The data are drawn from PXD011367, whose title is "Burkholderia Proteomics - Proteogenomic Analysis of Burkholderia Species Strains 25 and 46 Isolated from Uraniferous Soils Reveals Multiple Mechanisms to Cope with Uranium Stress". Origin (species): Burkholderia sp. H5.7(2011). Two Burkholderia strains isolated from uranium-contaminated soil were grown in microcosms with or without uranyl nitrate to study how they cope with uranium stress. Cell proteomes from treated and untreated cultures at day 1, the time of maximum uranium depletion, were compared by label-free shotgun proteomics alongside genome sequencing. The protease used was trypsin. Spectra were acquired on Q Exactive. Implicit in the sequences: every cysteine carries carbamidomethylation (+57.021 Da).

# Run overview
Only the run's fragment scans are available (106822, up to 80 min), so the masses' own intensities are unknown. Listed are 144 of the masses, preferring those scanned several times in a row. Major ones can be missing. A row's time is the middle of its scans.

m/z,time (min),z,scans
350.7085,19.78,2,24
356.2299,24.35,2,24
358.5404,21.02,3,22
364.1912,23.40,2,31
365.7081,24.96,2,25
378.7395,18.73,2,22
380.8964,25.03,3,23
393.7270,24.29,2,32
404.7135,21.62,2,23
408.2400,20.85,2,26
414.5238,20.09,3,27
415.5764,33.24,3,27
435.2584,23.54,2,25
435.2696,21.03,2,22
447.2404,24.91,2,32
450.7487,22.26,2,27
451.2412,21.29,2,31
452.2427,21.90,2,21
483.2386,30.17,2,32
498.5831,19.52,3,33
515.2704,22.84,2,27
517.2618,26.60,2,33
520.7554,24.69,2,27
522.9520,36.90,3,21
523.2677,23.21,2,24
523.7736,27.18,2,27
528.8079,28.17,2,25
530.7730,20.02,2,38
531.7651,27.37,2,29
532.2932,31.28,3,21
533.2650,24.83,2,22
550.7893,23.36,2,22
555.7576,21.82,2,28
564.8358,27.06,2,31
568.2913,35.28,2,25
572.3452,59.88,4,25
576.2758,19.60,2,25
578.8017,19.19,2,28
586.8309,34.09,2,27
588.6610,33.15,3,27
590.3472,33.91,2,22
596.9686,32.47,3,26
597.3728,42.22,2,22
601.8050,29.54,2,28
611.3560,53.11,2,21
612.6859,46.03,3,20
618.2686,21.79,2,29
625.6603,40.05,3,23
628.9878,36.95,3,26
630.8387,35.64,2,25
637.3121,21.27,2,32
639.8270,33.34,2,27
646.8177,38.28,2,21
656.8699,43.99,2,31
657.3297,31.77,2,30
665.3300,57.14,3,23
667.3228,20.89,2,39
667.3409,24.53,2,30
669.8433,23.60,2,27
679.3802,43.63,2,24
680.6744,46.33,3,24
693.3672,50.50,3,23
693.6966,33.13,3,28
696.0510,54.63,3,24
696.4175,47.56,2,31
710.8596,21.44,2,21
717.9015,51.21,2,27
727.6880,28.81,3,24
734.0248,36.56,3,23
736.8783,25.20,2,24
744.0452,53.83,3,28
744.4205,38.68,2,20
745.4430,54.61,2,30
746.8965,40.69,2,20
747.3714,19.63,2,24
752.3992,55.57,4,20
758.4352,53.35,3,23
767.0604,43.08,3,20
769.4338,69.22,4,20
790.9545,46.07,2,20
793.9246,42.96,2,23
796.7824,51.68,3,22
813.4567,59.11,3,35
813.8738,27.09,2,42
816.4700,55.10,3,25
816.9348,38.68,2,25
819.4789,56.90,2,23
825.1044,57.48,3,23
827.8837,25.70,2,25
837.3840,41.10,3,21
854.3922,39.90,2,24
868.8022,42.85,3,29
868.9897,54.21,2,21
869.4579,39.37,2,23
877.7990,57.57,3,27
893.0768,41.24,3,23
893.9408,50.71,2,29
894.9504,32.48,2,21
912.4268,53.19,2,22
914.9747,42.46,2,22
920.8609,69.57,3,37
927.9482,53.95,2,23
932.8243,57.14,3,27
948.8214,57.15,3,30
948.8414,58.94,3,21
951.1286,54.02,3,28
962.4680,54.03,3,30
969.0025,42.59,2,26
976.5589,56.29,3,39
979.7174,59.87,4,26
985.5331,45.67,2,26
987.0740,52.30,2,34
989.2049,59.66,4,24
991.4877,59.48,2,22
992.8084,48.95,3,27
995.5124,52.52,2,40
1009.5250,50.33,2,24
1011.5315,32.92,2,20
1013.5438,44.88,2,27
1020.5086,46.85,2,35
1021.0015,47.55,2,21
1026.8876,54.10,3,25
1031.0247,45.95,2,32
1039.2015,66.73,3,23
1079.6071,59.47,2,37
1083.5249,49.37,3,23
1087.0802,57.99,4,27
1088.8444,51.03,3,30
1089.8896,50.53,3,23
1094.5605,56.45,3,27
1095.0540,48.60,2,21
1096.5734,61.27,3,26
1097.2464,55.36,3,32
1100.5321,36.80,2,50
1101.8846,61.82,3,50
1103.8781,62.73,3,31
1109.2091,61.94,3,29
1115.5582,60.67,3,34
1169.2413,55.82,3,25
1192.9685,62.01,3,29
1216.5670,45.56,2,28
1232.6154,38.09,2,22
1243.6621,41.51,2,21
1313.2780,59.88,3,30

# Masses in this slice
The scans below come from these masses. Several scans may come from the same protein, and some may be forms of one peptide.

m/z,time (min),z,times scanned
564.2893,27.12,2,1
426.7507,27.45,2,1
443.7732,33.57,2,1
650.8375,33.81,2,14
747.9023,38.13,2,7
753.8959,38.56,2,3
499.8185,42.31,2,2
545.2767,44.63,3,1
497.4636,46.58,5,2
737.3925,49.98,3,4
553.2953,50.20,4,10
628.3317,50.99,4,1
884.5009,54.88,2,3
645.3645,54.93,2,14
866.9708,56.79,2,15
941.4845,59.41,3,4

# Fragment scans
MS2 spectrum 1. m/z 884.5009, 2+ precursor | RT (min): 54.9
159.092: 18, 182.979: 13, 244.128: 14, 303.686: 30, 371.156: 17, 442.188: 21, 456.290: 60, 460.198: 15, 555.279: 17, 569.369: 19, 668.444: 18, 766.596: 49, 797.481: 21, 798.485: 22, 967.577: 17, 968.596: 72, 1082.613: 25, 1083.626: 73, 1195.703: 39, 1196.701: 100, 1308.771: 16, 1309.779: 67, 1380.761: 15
Top hit: not identified

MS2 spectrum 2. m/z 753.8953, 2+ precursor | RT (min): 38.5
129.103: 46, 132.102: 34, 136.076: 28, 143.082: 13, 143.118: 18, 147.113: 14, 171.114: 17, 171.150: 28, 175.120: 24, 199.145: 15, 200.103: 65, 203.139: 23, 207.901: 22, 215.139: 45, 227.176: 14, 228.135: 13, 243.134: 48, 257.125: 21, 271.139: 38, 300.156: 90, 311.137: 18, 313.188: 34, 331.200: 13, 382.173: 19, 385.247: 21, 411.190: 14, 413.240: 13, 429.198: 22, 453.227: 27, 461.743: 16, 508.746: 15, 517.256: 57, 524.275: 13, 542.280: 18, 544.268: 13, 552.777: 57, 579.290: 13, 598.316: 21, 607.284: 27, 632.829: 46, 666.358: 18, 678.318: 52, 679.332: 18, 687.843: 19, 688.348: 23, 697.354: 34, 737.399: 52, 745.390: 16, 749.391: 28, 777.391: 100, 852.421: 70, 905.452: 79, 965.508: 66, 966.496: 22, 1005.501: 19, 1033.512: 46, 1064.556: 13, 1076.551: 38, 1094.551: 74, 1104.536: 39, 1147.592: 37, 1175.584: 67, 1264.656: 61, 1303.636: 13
Top hit: IEGLEIDAFSREK, probability 0.99
Source protein: Malate dehydrogenase (mdh, A0A117YVA9, Burkholderia ubonensis)
Peak labels: 147.113 [y1], 666.358 [y5], 737.399 [y6], 852.421 [y7], 965.508 [y8], 1094.551 [y9], 1264.656 [y11], 632.829 [y11²⁺], 697.354 [y12²⁺], 243.134 [b2], 300.156 [b3], 413.240 [b4], 542.280 [b5], 129.103 [y1-H2O], 688.348 [y12-H2O²⁺], 524.275 [b5-H2O], 215.139 [a2], 385.247 [a4], 429.198 [internal EGLE]

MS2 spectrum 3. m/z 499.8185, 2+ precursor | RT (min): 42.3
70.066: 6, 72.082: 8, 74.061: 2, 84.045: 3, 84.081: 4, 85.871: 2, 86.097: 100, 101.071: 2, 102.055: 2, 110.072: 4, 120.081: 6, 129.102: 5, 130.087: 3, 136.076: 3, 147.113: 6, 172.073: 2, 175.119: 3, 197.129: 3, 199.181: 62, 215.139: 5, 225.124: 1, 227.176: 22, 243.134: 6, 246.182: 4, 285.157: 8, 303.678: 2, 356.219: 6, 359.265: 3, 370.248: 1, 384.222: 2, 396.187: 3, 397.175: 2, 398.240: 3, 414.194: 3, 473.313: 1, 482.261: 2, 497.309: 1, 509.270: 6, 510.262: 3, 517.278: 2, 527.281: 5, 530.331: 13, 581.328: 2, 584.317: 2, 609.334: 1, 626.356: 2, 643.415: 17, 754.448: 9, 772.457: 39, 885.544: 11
Top hit: LLELGNLVK, probability 0.99
Source protein: IclR family transcriptional regulator (DF015_07245, A0AB74DAR6, Burkholderia ubonensis)
Peak labels: 147.113 [y1], 246.182 [y2], 359.265 [y3], 473.313 [y4], 530.331 [y5], 643.415 [y6], 772.457 [y7], 885.544 [y8], 227.176 [b2], 356.219 [b3], 129.102 [y1-H2O], 130.087 [y1-NH3], 754.448 [y7-H2O], 199.181 [a2], 172.073 [internal GN], 215.139 [internal LE-CO], 225.124 [internal LE-H2O], 243.134 [internal LE], 285.157 [internal LGN], 384.222 [internal GNLV], 398.240 [internal LGNL], 72.082 [immonium V], 84.045 [immonium E-H2O], 84.081 [immonium K-NH3], 86.097 [immonium L/I], 102.055 [immonium E]

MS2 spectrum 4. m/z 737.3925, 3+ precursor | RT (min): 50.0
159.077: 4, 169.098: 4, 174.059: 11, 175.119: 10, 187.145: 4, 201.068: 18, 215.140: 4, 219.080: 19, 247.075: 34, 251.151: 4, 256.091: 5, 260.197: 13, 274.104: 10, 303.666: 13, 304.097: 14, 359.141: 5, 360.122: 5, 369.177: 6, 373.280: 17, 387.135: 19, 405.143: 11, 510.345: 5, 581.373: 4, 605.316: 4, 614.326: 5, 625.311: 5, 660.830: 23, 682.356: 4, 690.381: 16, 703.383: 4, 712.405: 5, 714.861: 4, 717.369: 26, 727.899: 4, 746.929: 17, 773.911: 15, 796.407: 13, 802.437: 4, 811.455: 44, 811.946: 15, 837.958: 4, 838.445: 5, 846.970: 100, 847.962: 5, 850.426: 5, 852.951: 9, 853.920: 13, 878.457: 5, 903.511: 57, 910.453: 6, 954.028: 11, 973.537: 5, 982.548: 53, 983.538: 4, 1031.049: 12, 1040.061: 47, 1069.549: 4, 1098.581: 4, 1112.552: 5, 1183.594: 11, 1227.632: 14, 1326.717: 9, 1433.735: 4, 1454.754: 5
Top hit: MDGTLAELLEERDGVAHLLK, probability 0.99
Source protein: Malate dehydrogenase (mdh, A0A117YVA9, Burkholderia ubonensis)
Peak labels: 260.197 [y2], 373.280 [y3], 187.145 [y3²⁺], 510.345 [y4], 581.373 [y5], 690.381 [y12²⁺], 746.929 [y13²⁺], 811.455 [y14²⁺], 846.970 [y15²⁺], 903.511 [y16²⁺], 954.028 [y17²⁺], 982.548 [y18²⁺], 1040.061 [y19²⁺], 247.075 [b2], 304.097 [b3], 405.143 [b4], 802.437 [y14-H2O²⁺], 837.958 [y15-H2O²⁺], 838.445 [y15-NH3²⁺], 973.537 [y18-H2O²⁺], 1031.049 [y19-H2O²⁺], 387.135 [b4-H2O], 910.453 [b17-H2O²⁺], 219.080 [a2], 159.077 [internal GT], 215.140 [internal TL], 251.151 [internal HL], 256.091 [internal DGT-H2O], 274.104 [internal DGT]

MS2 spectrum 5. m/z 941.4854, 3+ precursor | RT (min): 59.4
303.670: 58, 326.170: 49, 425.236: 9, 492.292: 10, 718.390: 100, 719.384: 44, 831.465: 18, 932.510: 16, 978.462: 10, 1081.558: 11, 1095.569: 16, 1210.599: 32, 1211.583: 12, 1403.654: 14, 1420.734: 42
Top hit: GPDTVTPFYPLDVPLDYTLPEFGIR, probability 0.90
Source protein: 23S rRNA (uracil(1939)-C(5))-methyltransferase RlmD (rlmD, A0A102HPR6, Burkholderia ubonensis)
Peak labels: 492.292 [y4], 718.390 [y6], 831.465 [y7], 932.510 [y8], 1095.569 [y9], 1210.599 [y10], 1420.734 [y12], 978.462 [b9], 326.170 [internal PLD], 425.236 [internal PLDV]

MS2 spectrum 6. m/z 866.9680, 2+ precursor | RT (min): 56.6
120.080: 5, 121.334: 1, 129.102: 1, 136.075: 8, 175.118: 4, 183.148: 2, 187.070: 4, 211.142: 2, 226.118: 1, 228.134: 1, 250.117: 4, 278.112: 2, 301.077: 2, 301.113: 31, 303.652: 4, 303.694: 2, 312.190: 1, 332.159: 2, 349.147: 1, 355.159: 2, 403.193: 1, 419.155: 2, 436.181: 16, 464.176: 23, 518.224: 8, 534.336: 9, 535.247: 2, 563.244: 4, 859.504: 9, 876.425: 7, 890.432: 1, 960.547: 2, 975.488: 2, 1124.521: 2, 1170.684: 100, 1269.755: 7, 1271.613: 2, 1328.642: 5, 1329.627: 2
Top hit: DANYVPLTPIDFLVR, probability 0.99
Source protein: Acyl-CoA synthetase (C5615_04775, A0A2S8J1R6, Burkholderia cepacia)
Peak labels: 175.118 [y1], 534.336 [y4], 859.504 [y7], 960.547 [y8], 1170.684 [y10], 1269.755 [y11], 187.070 [b2], 301.113 [b3], 464.176 [b4], 563.244 [b5], 1328.642 [b12-H2O], 1329.627 [b12-NH3], 436.181 [a4], 535.247 [a5], 183.148 [internal PL-CO], 211.142 [internal PL], 250.117 [internal NY-CO], 278.112 [internal NY], 312.190 [internal PLT], 349.147 [internal ANY], 120.080 [immonium F], 136.075 [immonium Y]

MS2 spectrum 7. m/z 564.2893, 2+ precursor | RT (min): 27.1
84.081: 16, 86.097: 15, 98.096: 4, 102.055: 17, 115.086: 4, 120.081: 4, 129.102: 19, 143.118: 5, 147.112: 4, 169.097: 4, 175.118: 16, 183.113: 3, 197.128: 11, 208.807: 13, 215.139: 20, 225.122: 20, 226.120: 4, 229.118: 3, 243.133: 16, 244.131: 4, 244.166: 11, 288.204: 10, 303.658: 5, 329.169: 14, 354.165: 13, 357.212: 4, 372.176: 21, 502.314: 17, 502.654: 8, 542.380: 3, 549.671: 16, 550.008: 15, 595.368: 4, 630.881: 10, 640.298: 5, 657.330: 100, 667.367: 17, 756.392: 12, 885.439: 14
Top hit: ELEVPEQQR, probability 0.98
Source protein: histidine kinase (DPR02_31640, A0AAQ0F718, Burkholderia cepacia)
Peak labels: 175.118 [y1], 657.330 [y5], 329.169 [y5²⁺], 756.392 [y6], 885.439 [y7], 243.133 [b2], 372.176 [b3], 640.298 [y5-NH3], 225.122 [b2-H2O], 354.165 [b3-H2O], 102.055 [a1], 215.139 [a2], 197.128 [internal VP], 229.118 [internal EV], 86.097 [immonium L/I]

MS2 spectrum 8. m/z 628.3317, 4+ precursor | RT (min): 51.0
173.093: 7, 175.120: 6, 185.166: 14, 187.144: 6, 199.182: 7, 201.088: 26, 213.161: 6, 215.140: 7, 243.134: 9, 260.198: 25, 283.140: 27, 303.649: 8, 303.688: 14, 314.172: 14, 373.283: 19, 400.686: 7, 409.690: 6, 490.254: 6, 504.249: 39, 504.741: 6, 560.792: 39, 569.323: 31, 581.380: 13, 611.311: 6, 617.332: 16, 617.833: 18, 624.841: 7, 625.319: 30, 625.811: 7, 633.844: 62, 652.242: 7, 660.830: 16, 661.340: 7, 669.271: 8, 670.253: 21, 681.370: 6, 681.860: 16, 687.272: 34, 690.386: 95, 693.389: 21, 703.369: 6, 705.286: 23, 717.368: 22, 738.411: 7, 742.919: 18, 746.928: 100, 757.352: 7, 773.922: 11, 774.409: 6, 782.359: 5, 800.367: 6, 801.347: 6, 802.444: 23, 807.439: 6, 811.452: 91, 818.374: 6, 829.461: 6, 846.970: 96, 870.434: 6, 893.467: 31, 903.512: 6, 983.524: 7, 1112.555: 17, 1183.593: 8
Top hit: EK[Carbamyl]MDGTLAELLEERDGVAHLLK, probability 0.30; alternatively [Carbamyl]-EKMDGTLAELLEERDGVAHLLK, probability 0.10
The peaks do not settle the modification site.
Source protein: Malate dehydrogenase (mdh, A0A117YVA9, Burkholderia ubonensis), if the peptide is right
Peak labels for the first candidate: 260.198 [y2], 373.283 [y3], 187.144 [y3²⁺], 581.380 [y5], 569.323 [y10²⁺], 633.844 [y11²⁺], 690.386 [y12²⁺], 746.928 [y13²⁺], 811.452 [y14²⁺], 846.970 [y15²⁺], 903.512 [y16²⁺], 705.286 [b6], 818.374 [b7], 409.690 [b7²⁺], 624.841 [y11-H2O²⁺], 738.411 [y13-NH3²⁺], 802.444 [y14-H2O²⁺], 283.140 [b2-H2O], 687.272 [b6-H2O], 800.367 [b7-H2O], 801.347 [b7-NH3], 400.686 [b7-H2O²⁺], 173.093 [internal AE-CO], 201.088 [internal AE], 215.140 [internal TL], 243.134 [internal EL], 314.172 [internal LAE]

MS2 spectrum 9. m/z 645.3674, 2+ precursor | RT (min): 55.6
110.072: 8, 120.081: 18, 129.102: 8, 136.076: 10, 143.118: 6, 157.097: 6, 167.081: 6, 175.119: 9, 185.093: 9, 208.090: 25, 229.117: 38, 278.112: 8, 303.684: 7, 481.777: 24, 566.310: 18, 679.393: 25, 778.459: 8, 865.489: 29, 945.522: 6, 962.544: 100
Top hit: LDVPSVLFMLR, probability 0.99
Source protein: Acyl-CoA synthetase (C5615_04775, A0A2S8J1R6, Burkholderia cepacia)
Peak labels: 175.119 [y1], 566.310 [y4], 679.393 [y5], 778.459 [y6], 865.489 [y7], 962.544 [y8], 481.777 [y8²⁺], 229.117 [b2], 945.522 [y8-NH3], 157.097 [internal PS-CO], 167.081 [internal PS-H2O], 185.093 [internal PS], 120.081 [immonium F]

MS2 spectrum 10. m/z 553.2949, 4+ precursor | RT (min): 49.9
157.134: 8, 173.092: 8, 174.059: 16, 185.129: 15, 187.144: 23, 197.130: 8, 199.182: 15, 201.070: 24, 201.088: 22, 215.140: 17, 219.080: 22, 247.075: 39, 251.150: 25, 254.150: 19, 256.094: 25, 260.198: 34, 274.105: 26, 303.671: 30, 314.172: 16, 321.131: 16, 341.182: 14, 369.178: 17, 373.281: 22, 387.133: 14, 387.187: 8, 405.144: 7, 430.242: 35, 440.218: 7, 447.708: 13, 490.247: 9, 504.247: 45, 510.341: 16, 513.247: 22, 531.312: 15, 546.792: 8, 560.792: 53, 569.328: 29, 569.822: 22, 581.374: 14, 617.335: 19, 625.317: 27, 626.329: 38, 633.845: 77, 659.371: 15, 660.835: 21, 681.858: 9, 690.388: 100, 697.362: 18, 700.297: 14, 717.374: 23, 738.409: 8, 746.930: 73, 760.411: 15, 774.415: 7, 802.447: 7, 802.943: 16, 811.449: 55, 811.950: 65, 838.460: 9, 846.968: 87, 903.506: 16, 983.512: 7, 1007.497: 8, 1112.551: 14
Same neutral mass as scan 4, at another charge and at about the same time. The peaks in common include scan 4's y3²⁺, y4, y5, y12²⁺, y13²⁺, y14²⁺, y15²⁺ and y16²⁺.
Top hit: MDGTLAELLEERDGVAHLLK, probability 0.99
Source protein: Malate dehydrogenase (mdh, A0A117YVA9, Burkholderia ubonensis)
Peak labels: 260.198 [y2], 373.281 [y3], 187.144 [y3²⁺], 510.341 [y4], 581.374 [y5], 569.328 [y10²⁺], 633.845 [y11²⁺], 690.388 [y12²⁺], 746.930 [y13²⁺], 811.449 [y14²⁺], 846.968 [y15²⁺], 903.506 [y16²⁺], 247.075 [b2], 405.144 [b4], 738.409 [y13-NH3²⁺], 802.447 [y14-H2O²⁺], 802.943 [y14-NH3²⁺], 838.460 [y15-NH3²⁺], 387.133 [b4-H2O], 700.297 [b7-H2O], 219.080 [a2], 157.134 [internal LA-CO], 173.092 [internal AE-CO], 185.129 [internal LA], 197.130 [internal TL-H2O], 201.088 [internal AE], 215.140 [internal TL], 251.150 [internal HL], 256.094 [internal DGT-H2O], 274.105 [internal DGT], 314.172 [internal LAE], 387.187 [internal DGTL], 811.950 [y14²⁺ iso1]

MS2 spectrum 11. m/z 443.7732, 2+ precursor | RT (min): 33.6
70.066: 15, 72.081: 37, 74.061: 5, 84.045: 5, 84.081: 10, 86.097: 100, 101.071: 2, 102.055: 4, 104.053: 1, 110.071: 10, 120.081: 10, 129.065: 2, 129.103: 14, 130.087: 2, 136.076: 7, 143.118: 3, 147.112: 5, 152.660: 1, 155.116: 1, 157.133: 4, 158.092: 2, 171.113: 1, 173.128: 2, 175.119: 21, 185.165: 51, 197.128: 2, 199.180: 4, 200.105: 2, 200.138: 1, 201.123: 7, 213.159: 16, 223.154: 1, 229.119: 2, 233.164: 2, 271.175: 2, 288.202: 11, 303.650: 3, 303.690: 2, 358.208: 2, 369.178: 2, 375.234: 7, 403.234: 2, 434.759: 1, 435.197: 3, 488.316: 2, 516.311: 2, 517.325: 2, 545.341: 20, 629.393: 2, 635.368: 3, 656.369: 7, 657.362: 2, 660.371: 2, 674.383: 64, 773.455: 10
Top hit: LVEGLSIR, probability 0.99
Source protein: 23S rRNA (uracil(1939)-C(5))-methyltransferase RlmD (rlmD, A0A102HPR6, Burkholderia ubonensis)
Peak labels: 175.119 [y1], 288.202 [y2], 375.234 [y3], 488.316 [y4], 545.341 [y5], 674.383 [y6], 773.455 [y7], 213.159 [b2], 158.092 [y1-NH3], 271.175 [y2-NH3], 358.208 [y3-NH3], 656.369 [y6-H2O], 657.362 [y6-NH3], 185.165 [a2], 434.759 [precursor-H2O²⁺], 143.118 [internal GL-CO], 171.113 [internal GL], 173.128 [internal LS-CO], 201.123 [internal LS], 229.119 [internal VE], 72.081 [immonium V], 84.045 [immonium E-H2O], 86.097 [immonium L/I], 102.055 [immonium E]

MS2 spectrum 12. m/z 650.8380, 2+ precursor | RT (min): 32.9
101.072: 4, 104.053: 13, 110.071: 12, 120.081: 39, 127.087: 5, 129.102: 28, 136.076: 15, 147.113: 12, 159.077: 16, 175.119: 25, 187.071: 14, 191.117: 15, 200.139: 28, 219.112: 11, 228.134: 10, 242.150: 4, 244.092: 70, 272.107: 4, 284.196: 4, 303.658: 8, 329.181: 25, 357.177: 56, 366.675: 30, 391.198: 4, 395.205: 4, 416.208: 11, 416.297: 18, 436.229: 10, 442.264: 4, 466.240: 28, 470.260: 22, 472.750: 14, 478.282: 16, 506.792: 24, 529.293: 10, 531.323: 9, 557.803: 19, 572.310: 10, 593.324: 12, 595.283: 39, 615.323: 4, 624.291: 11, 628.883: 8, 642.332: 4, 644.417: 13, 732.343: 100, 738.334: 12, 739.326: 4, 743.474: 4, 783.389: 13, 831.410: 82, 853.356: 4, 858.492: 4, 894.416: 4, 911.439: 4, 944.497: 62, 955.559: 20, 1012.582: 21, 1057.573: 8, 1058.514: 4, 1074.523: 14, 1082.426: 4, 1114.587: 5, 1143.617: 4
Top hit: DAGLLVHEAGYR, probability 0.99
Source protein: 23S rRNA (uracil(1939)-C(5))-methyltransferase RlmD (rlmD, A0A102HPR6, Burkholderia ubonensis)
Peak labels: 175.119 [y1], 395.205 [y3], 466.240 [y4], 595.283 [y5], 732.343 [y6], 366.675 [y6²⁺], 831.410 [y7], 416.208 [y7²⁺], 944.497 [y8], 472.750 [y8²⁺], 1057.573 [y9], 529.293 [y9²⁺], 557.803 [y10²⁺], 593.324 [y11²⁺], 187.071 [b2], 244.092 [b3], 357.177 [b4], 470.260 [b5], 159.077 [a2], 329.181 [a4], 442.264 [a5], 242.150 [internal AGL], 284.196 [internal GLL], 110.071 [immonium H], 136.076 [immonium Y]

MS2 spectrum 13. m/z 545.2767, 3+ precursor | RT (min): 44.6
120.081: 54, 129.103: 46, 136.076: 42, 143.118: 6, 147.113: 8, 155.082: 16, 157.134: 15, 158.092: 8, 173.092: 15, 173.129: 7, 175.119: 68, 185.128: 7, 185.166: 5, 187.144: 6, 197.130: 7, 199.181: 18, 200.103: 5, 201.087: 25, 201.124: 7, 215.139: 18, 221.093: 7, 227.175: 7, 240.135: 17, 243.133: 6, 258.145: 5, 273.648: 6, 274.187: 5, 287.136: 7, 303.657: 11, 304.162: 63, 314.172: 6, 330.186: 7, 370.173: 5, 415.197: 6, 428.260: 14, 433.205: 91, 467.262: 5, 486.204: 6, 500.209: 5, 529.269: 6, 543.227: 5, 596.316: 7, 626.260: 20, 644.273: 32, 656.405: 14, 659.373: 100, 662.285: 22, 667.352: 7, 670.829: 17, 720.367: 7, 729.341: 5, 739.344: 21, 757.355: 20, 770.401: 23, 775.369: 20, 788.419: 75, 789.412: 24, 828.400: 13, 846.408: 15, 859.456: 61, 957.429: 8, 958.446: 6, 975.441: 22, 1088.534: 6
Top hit: EKMDGTLAELLEER, probability 0.99
Source protein: Malate dehydrogenase (mdh, A0A117YVA9, Burkholderia ubonensis)
Peak labels: 175.119 [y1], 304.162 [y2], 433.205 [y3], 273.648 [y4²⁺], 659.373 [y5], 330.186 [y5²⁺], 788.419 [y6], 859.456 [y7], 258.145 [b2], 662.285 [b6], 775.369 [b7], 846.408 [b8], 975.441 [b9], 1088.534 [b10], 158.092 [y1-NH3], 287.136 [y2-NH3], 415.197 [y3-H2O], 529.269 [y4-NH3], 770.401 [y6-H2O], 240.135 [b2-H2O], 486.204 [b4-H2O], 543.227 [b5-H2O], 644.273 [b6-H2O], 757.355 [b7-H2O], 828.400 [b8-H2O], 957.429 [b9-H2O], 157.134 [internal LA-CO], 173.092 [internal AE-CO], 185.128 [internal LA], 187.144 [internal TL-CO], 197.130 [internal TL-H2O], 199.181 [internal LL-CO], 201.087 [internal AE], 215.139 [internal TL], 227.175 [internal LL], 243.133 [internal EL], 314.172 [internal LAE]

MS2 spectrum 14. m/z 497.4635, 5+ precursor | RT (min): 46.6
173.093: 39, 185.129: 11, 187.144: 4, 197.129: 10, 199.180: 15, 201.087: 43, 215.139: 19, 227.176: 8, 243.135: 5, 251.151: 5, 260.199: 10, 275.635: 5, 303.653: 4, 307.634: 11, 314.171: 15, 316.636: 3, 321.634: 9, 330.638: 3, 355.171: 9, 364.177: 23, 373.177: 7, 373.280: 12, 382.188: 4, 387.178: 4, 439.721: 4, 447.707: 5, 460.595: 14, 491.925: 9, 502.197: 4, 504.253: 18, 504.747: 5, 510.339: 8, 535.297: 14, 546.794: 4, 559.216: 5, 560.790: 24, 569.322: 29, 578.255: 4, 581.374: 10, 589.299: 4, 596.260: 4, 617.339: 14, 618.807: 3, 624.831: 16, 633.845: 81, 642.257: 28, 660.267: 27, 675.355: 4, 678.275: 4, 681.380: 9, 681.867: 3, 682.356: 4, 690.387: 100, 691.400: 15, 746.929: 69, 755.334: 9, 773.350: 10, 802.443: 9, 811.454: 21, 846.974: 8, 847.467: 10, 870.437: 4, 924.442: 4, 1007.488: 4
Compared with scan 4, the neutral mass is about 273.13 Da heavier. The peaks in common include scan 4's y3, y3²⁺, y4, y5, y12²⁺, y13²⁺, y14²⁺ and y15²⁺. Moved by the same mass: that scan's b4 to 678.275 (b6 here).
Top hit: EKM[Oxidation]DGTLAELLEERDGVAHLLK, probability 0.99
Source protein: Malate dehydrogenase (mdh, A0A117YVA9, Burkholderia ubonensis)
Peak labels: 260.199 [y2], 373.280 [y3], 187.144 [y3²⁺], 510.339 [y4], 581.374 [y5], 569.322 [y10²⁺], 633.845 [y11²⁺], 690.387 [y12²⁺], 460.595 [y12³⁺], 746.929 [y13²⁺], 811.454 [y14²⁺], 846.974 [y15²⁺], 678.275 [b6], 624.831 [y11-H2O²⁺], 681.380 [y12-H2O²⁺], 681.867 [y12-NH3²⁺], 802.443 [y14-H2O²⁺], 502.197 [b4-H2O], 559.216 [b5-H2O], 660.267 [b6-H2O], 330.638 [b6-H2O²⁺], 773.350 [b7-H2O], 387.178 [b7-H2O²⁺], 173.093 [internal AE-CO], 185.129 [internal LA], 197.129 [internal TL-H2O], 199.180 [internal LL-CO], 201.087 [internal AE], 215.139 [internal TL], 227.176 [internal LL], 243.135 [internal EL], 251.151 [internal HL], 314.171 [internal LAE]

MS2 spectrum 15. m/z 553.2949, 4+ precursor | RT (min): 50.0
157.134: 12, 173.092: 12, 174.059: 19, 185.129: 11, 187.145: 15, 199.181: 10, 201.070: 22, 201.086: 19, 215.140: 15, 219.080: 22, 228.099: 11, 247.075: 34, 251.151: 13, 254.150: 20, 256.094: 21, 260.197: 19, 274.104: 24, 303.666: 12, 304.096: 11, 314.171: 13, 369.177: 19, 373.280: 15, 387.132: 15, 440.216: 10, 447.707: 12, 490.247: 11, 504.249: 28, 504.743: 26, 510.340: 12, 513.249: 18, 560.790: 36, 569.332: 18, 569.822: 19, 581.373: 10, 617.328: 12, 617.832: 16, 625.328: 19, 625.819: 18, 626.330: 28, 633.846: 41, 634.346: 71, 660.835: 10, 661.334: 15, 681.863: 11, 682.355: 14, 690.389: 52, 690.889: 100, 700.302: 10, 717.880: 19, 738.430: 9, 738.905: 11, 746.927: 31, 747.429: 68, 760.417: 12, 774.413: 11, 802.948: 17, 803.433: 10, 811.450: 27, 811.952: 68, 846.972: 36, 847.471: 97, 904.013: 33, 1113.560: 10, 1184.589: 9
The same precursor as scan 10 and at about the same time. The peaks in common include that scan's y4, y5, y10²⁺, y11²⁺, y12²⁺, y13²⁺, y14²⁺ and y15²⁺.
Top hit: MDGTLAELLEERDGVAHLLK, probability 0.99
Source protein: Malate dehydrogenase (mdh, A0A117YVA9, Burkholderia ubonensis)
Peak labels: 260.197 [y2], 373.280 [y3], 187.145 [y3²⁺], 510.340 [y4], 581.373 [y5], 569.332 [y10²⁺], 633.846 [y11²⁺], 690.389 [y12²⁺], 746.927 [y13²⁺], 811.450 [y14²⁺], 846.972 [y15²⁺], 247.075 [b2], 304.096 [b3], 625.328 [y11-NH3²⁺], 681.863 [y12-NH3²⁺], 802.948 [y14-NH3²⁺], 387.132 [b4-H2O], 700.302 [b7-H2O], 219.080 [a2], 256.094 [internal DGT-H2O], 274.104 [internal DGT], 314.171 [internal LAE]

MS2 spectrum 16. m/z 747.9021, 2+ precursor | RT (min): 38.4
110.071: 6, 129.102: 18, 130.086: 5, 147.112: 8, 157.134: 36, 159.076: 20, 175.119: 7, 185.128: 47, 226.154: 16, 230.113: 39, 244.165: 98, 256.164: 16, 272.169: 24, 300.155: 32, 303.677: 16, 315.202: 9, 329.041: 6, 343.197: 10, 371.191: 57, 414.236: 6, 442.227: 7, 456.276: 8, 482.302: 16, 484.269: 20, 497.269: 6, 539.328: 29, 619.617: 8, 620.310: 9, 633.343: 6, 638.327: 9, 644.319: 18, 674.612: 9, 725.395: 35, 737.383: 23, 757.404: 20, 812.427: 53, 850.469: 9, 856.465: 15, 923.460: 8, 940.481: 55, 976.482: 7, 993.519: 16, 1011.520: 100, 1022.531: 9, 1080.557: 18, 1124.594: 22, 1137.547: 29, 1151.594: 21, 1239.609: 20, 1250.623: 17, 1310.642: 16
Top hit: ALADIAQSGEGPLPR, probability 0.99
Source protein: 23S rRNA (uracil(1939)-C(5))-methyltransferase RlmD (rlmD, A0A102HPR6, Burkholderia ubonensis)
Peak labels: 175.119 [y1], 272.169 [y2], 482.302 [y4], 539.328 [y5], 725.395 [y7], 812.427 [y8], 940.481 [y9], 1011.520 [y10], 1124.594 [y11], 1239.609 [y12], 620.310 [y12²⁺], 185.128 [b2], 256.164 [b3], 371.191 [b4], 484.269 [b5], 923.460 [y9-NH3], 993.519 [y10-H2O], 497.269 [y10-H2O²⁺], 157.134 [a2], 456.276 [a5], 300.155 [internal LAD]
Likely interfering peptide: TGAIASHVLGDDLPK (2+, m/z 747.40): 147.112 [y1], 159.076 [b2], 230.113 [b3], 244.165 [y2], 343.197 [b4], 414.236 [b5], 638.327 [b7], 644.319 [y6], 757.404 [y7], 850.469 [b9], 1080.557 [y10], 1137.547 [b12], 1151.594 [y11]

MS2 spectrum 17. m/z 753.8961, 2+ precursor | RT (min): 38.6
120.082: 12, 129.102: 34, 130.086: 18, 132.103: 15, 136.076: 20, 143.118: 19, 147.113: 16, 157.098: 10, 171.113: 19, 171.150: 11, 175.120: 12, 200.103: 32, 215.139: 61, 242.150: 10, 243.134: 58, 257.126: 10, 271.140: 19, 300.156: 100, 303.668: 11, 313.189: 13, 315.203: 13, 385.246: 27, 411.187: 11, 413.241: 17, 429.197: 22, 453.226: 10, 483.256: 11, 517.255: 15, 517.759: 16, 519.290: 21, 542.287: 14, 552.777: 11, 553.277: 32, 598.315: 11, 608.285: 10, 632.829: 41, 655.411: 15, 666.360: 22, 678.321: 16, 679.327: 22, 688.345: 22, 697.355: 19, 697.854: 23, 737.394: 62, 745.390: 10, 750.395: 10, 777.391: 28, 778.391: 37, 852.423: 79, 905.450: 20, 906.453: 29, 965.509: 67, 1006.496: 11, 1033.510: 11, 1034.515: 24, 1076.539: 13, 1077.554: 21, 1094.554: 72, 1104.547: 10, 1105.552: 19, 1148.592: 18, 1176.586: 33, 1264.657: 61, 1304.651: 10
The same precursor as scan 2 and at about the same time. The peaks in common include scan 2's y5, y6, y7, y8, y9, y11, y11²⁺ and y12²⁺.
Top hit: IEGLEIDAFSREK, probability 0.99
Source protein: Malate dehydrogenase (mdh, A0A117YVA9, Burkholderia ubonensis)
Peak labels: 147.113 [y1], 519.290 [y4], 666.360 [y5], 737.394 [y6], 852.423 [y7], 965.509 [y8], 483.256 [y8²⁺], 1094.554 [y9], 1264.657 [y11], 632.829 [y11²⁺], 697.355 [y12²⁺], 243.134 [b2], 300.156 [b3], 413.241 [b4], 542.287 [b5], 129.102 [y1-H2O], 130.086 [y1-NH3], 1076.539 [y9-H2O], 688.345 [y12-H2O²⁺], 215.139 [a2], 385.246 [a4], 745.390 [precursor-NH3²⁺], 143.118 [internal GL-CO], 171.113 [internal GL], 429.197 [internal EGLE], 120.082 [immonium F], 697.854 [y12²⁺ iso1]

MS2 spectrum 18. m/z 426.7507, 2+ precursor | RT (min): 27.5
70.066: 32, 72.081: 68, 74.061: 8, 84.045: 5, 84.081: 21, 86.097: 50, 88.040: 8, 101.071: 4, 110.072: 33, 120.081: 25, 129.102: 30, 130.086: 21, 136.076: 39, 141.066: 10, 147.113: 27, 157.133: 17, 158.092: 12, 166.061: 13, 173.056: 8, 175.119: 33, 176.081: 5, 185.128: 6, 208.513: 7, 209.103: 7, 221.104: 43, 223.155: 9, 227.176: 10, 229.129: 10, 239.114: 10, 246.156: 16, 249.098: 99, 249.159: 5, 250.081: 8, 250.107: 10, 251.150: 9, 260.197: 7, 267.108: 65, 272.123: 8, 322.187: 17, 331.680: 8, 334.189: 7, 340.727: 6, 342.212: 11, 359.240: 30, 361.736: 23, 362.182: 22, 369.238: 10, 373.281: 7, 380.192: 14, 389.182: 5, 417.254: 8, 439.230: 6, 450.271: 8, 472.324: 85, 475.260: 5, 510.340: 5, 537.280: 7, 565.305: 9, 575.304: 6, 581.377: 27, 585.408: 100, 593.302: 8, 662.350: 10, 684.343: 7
Relative to scan 10, this peptide measures about 1357.66 Da lighter. The peaks in common include scan 10's y2, y3, y4 and y5.
Top hit: DGVAHLLK, probability 0.99
Source protein: Malate dehydrogenase (mdh, A0A117YVA9, Burkholderia ubonensis)
Peak labels: 147.113 [y1], 260.197 [y2], 373.281 [y3], 510.340 [y4], 581.377 [y5], 340.727 [y6²⁺], 369.238 [y7²⁺], 173.056 [b2], 272.123 [b3], 593.302 [b6], 129.102 [y1-H2O], 130.086 [y1-NH3], 88.040 [a1], 565.305 [a6], 322.187 [internal AHL], 72.081 [immonium V], 84.081 [immonium K-NH3], 86.097 [immonium L/I], 110.072 [immonium H]
Likely interfering peptide: EHILLAR (2+, m/z 426.26): 175.119 [y1], 246.156 [y2], 267.108 [b2], 359.240 [y3], 380.192 [b3], 472.324 [y4], 585.408 [y5]

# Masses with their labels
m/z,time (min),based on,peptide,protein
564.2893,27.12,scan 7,ELEVPEQQR,histidine kinase (A0AAQ0F718)
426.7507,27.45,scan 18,DGVAHLLK,mdh
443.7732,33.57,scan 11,LVEGLSIR,rlmD
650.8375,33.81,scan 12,DAGLLVHEAGYR,rlmD
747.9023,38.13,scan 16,ALADIAQSGEGPLPR,rlmD
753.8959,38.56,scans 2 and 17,IEGLEIDAFSREK,mdh
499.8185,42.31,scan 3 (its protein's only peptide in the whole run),LLELGNLVK,IclR family transcriptional regulator (A0AB74DAR6) (rests on one peptide)
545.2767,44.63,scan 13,EKMDGTLAELLEER,mdh
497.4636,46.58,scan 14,EKM[Oxidation]DGTLAELLEERDGVAHLLK,mdh
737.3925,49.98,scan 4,MDGTLAELLEERDGVAHLLK,mdh
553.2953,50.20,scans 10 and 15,MDGTLAELLEERDGVAHLLK,mdh
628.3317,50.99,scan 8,EK[Carbamyl]MDGTLAELLEERDGVAHLLK (only a guess),"mdh, if the peptide is right"
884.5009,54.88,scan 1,no label,-
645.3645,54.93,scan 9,LDVPSVLFMLR,Acyl-CoA synthetase (A0A2S8J1R6)
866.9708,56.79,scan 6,DANYVPLTPIDFLVR,Acyl-CoA synthetase (A0A2S8J1R6)
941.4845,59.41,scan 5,GPDTVTPFYPLDVPLDYTLPEFGIR,rlmD

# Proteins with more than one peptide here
- Scans 2, 4, 10, 13, 14, 15, 17 and 18: 5 peptides of Malate dehydrogenase (mdh, A0A117YVA9, Burkholderia ubonensis). These scans cover residues 295-327 of its 327 residues. Scan 8 may belong here too.
- Scans 5, 11, 12 and 16: 4 peptides of 23S rRNA (uracil(1939)-C(5))-methyltransferase RlmD (rlmD, A0A102HPR6, Burkholderia ubonensis). These scans cover residues 184-191, 241-265, 386-400 and 415-426 of its 451 residues.
- Scans 6 and 9: 2 peptides of Acyl-CoA synthetase (C5615_04775, A0A2S8J1R6, Burkholderia cepacia). These scans cover residues 13-27 and 103-113 of its 550 residues.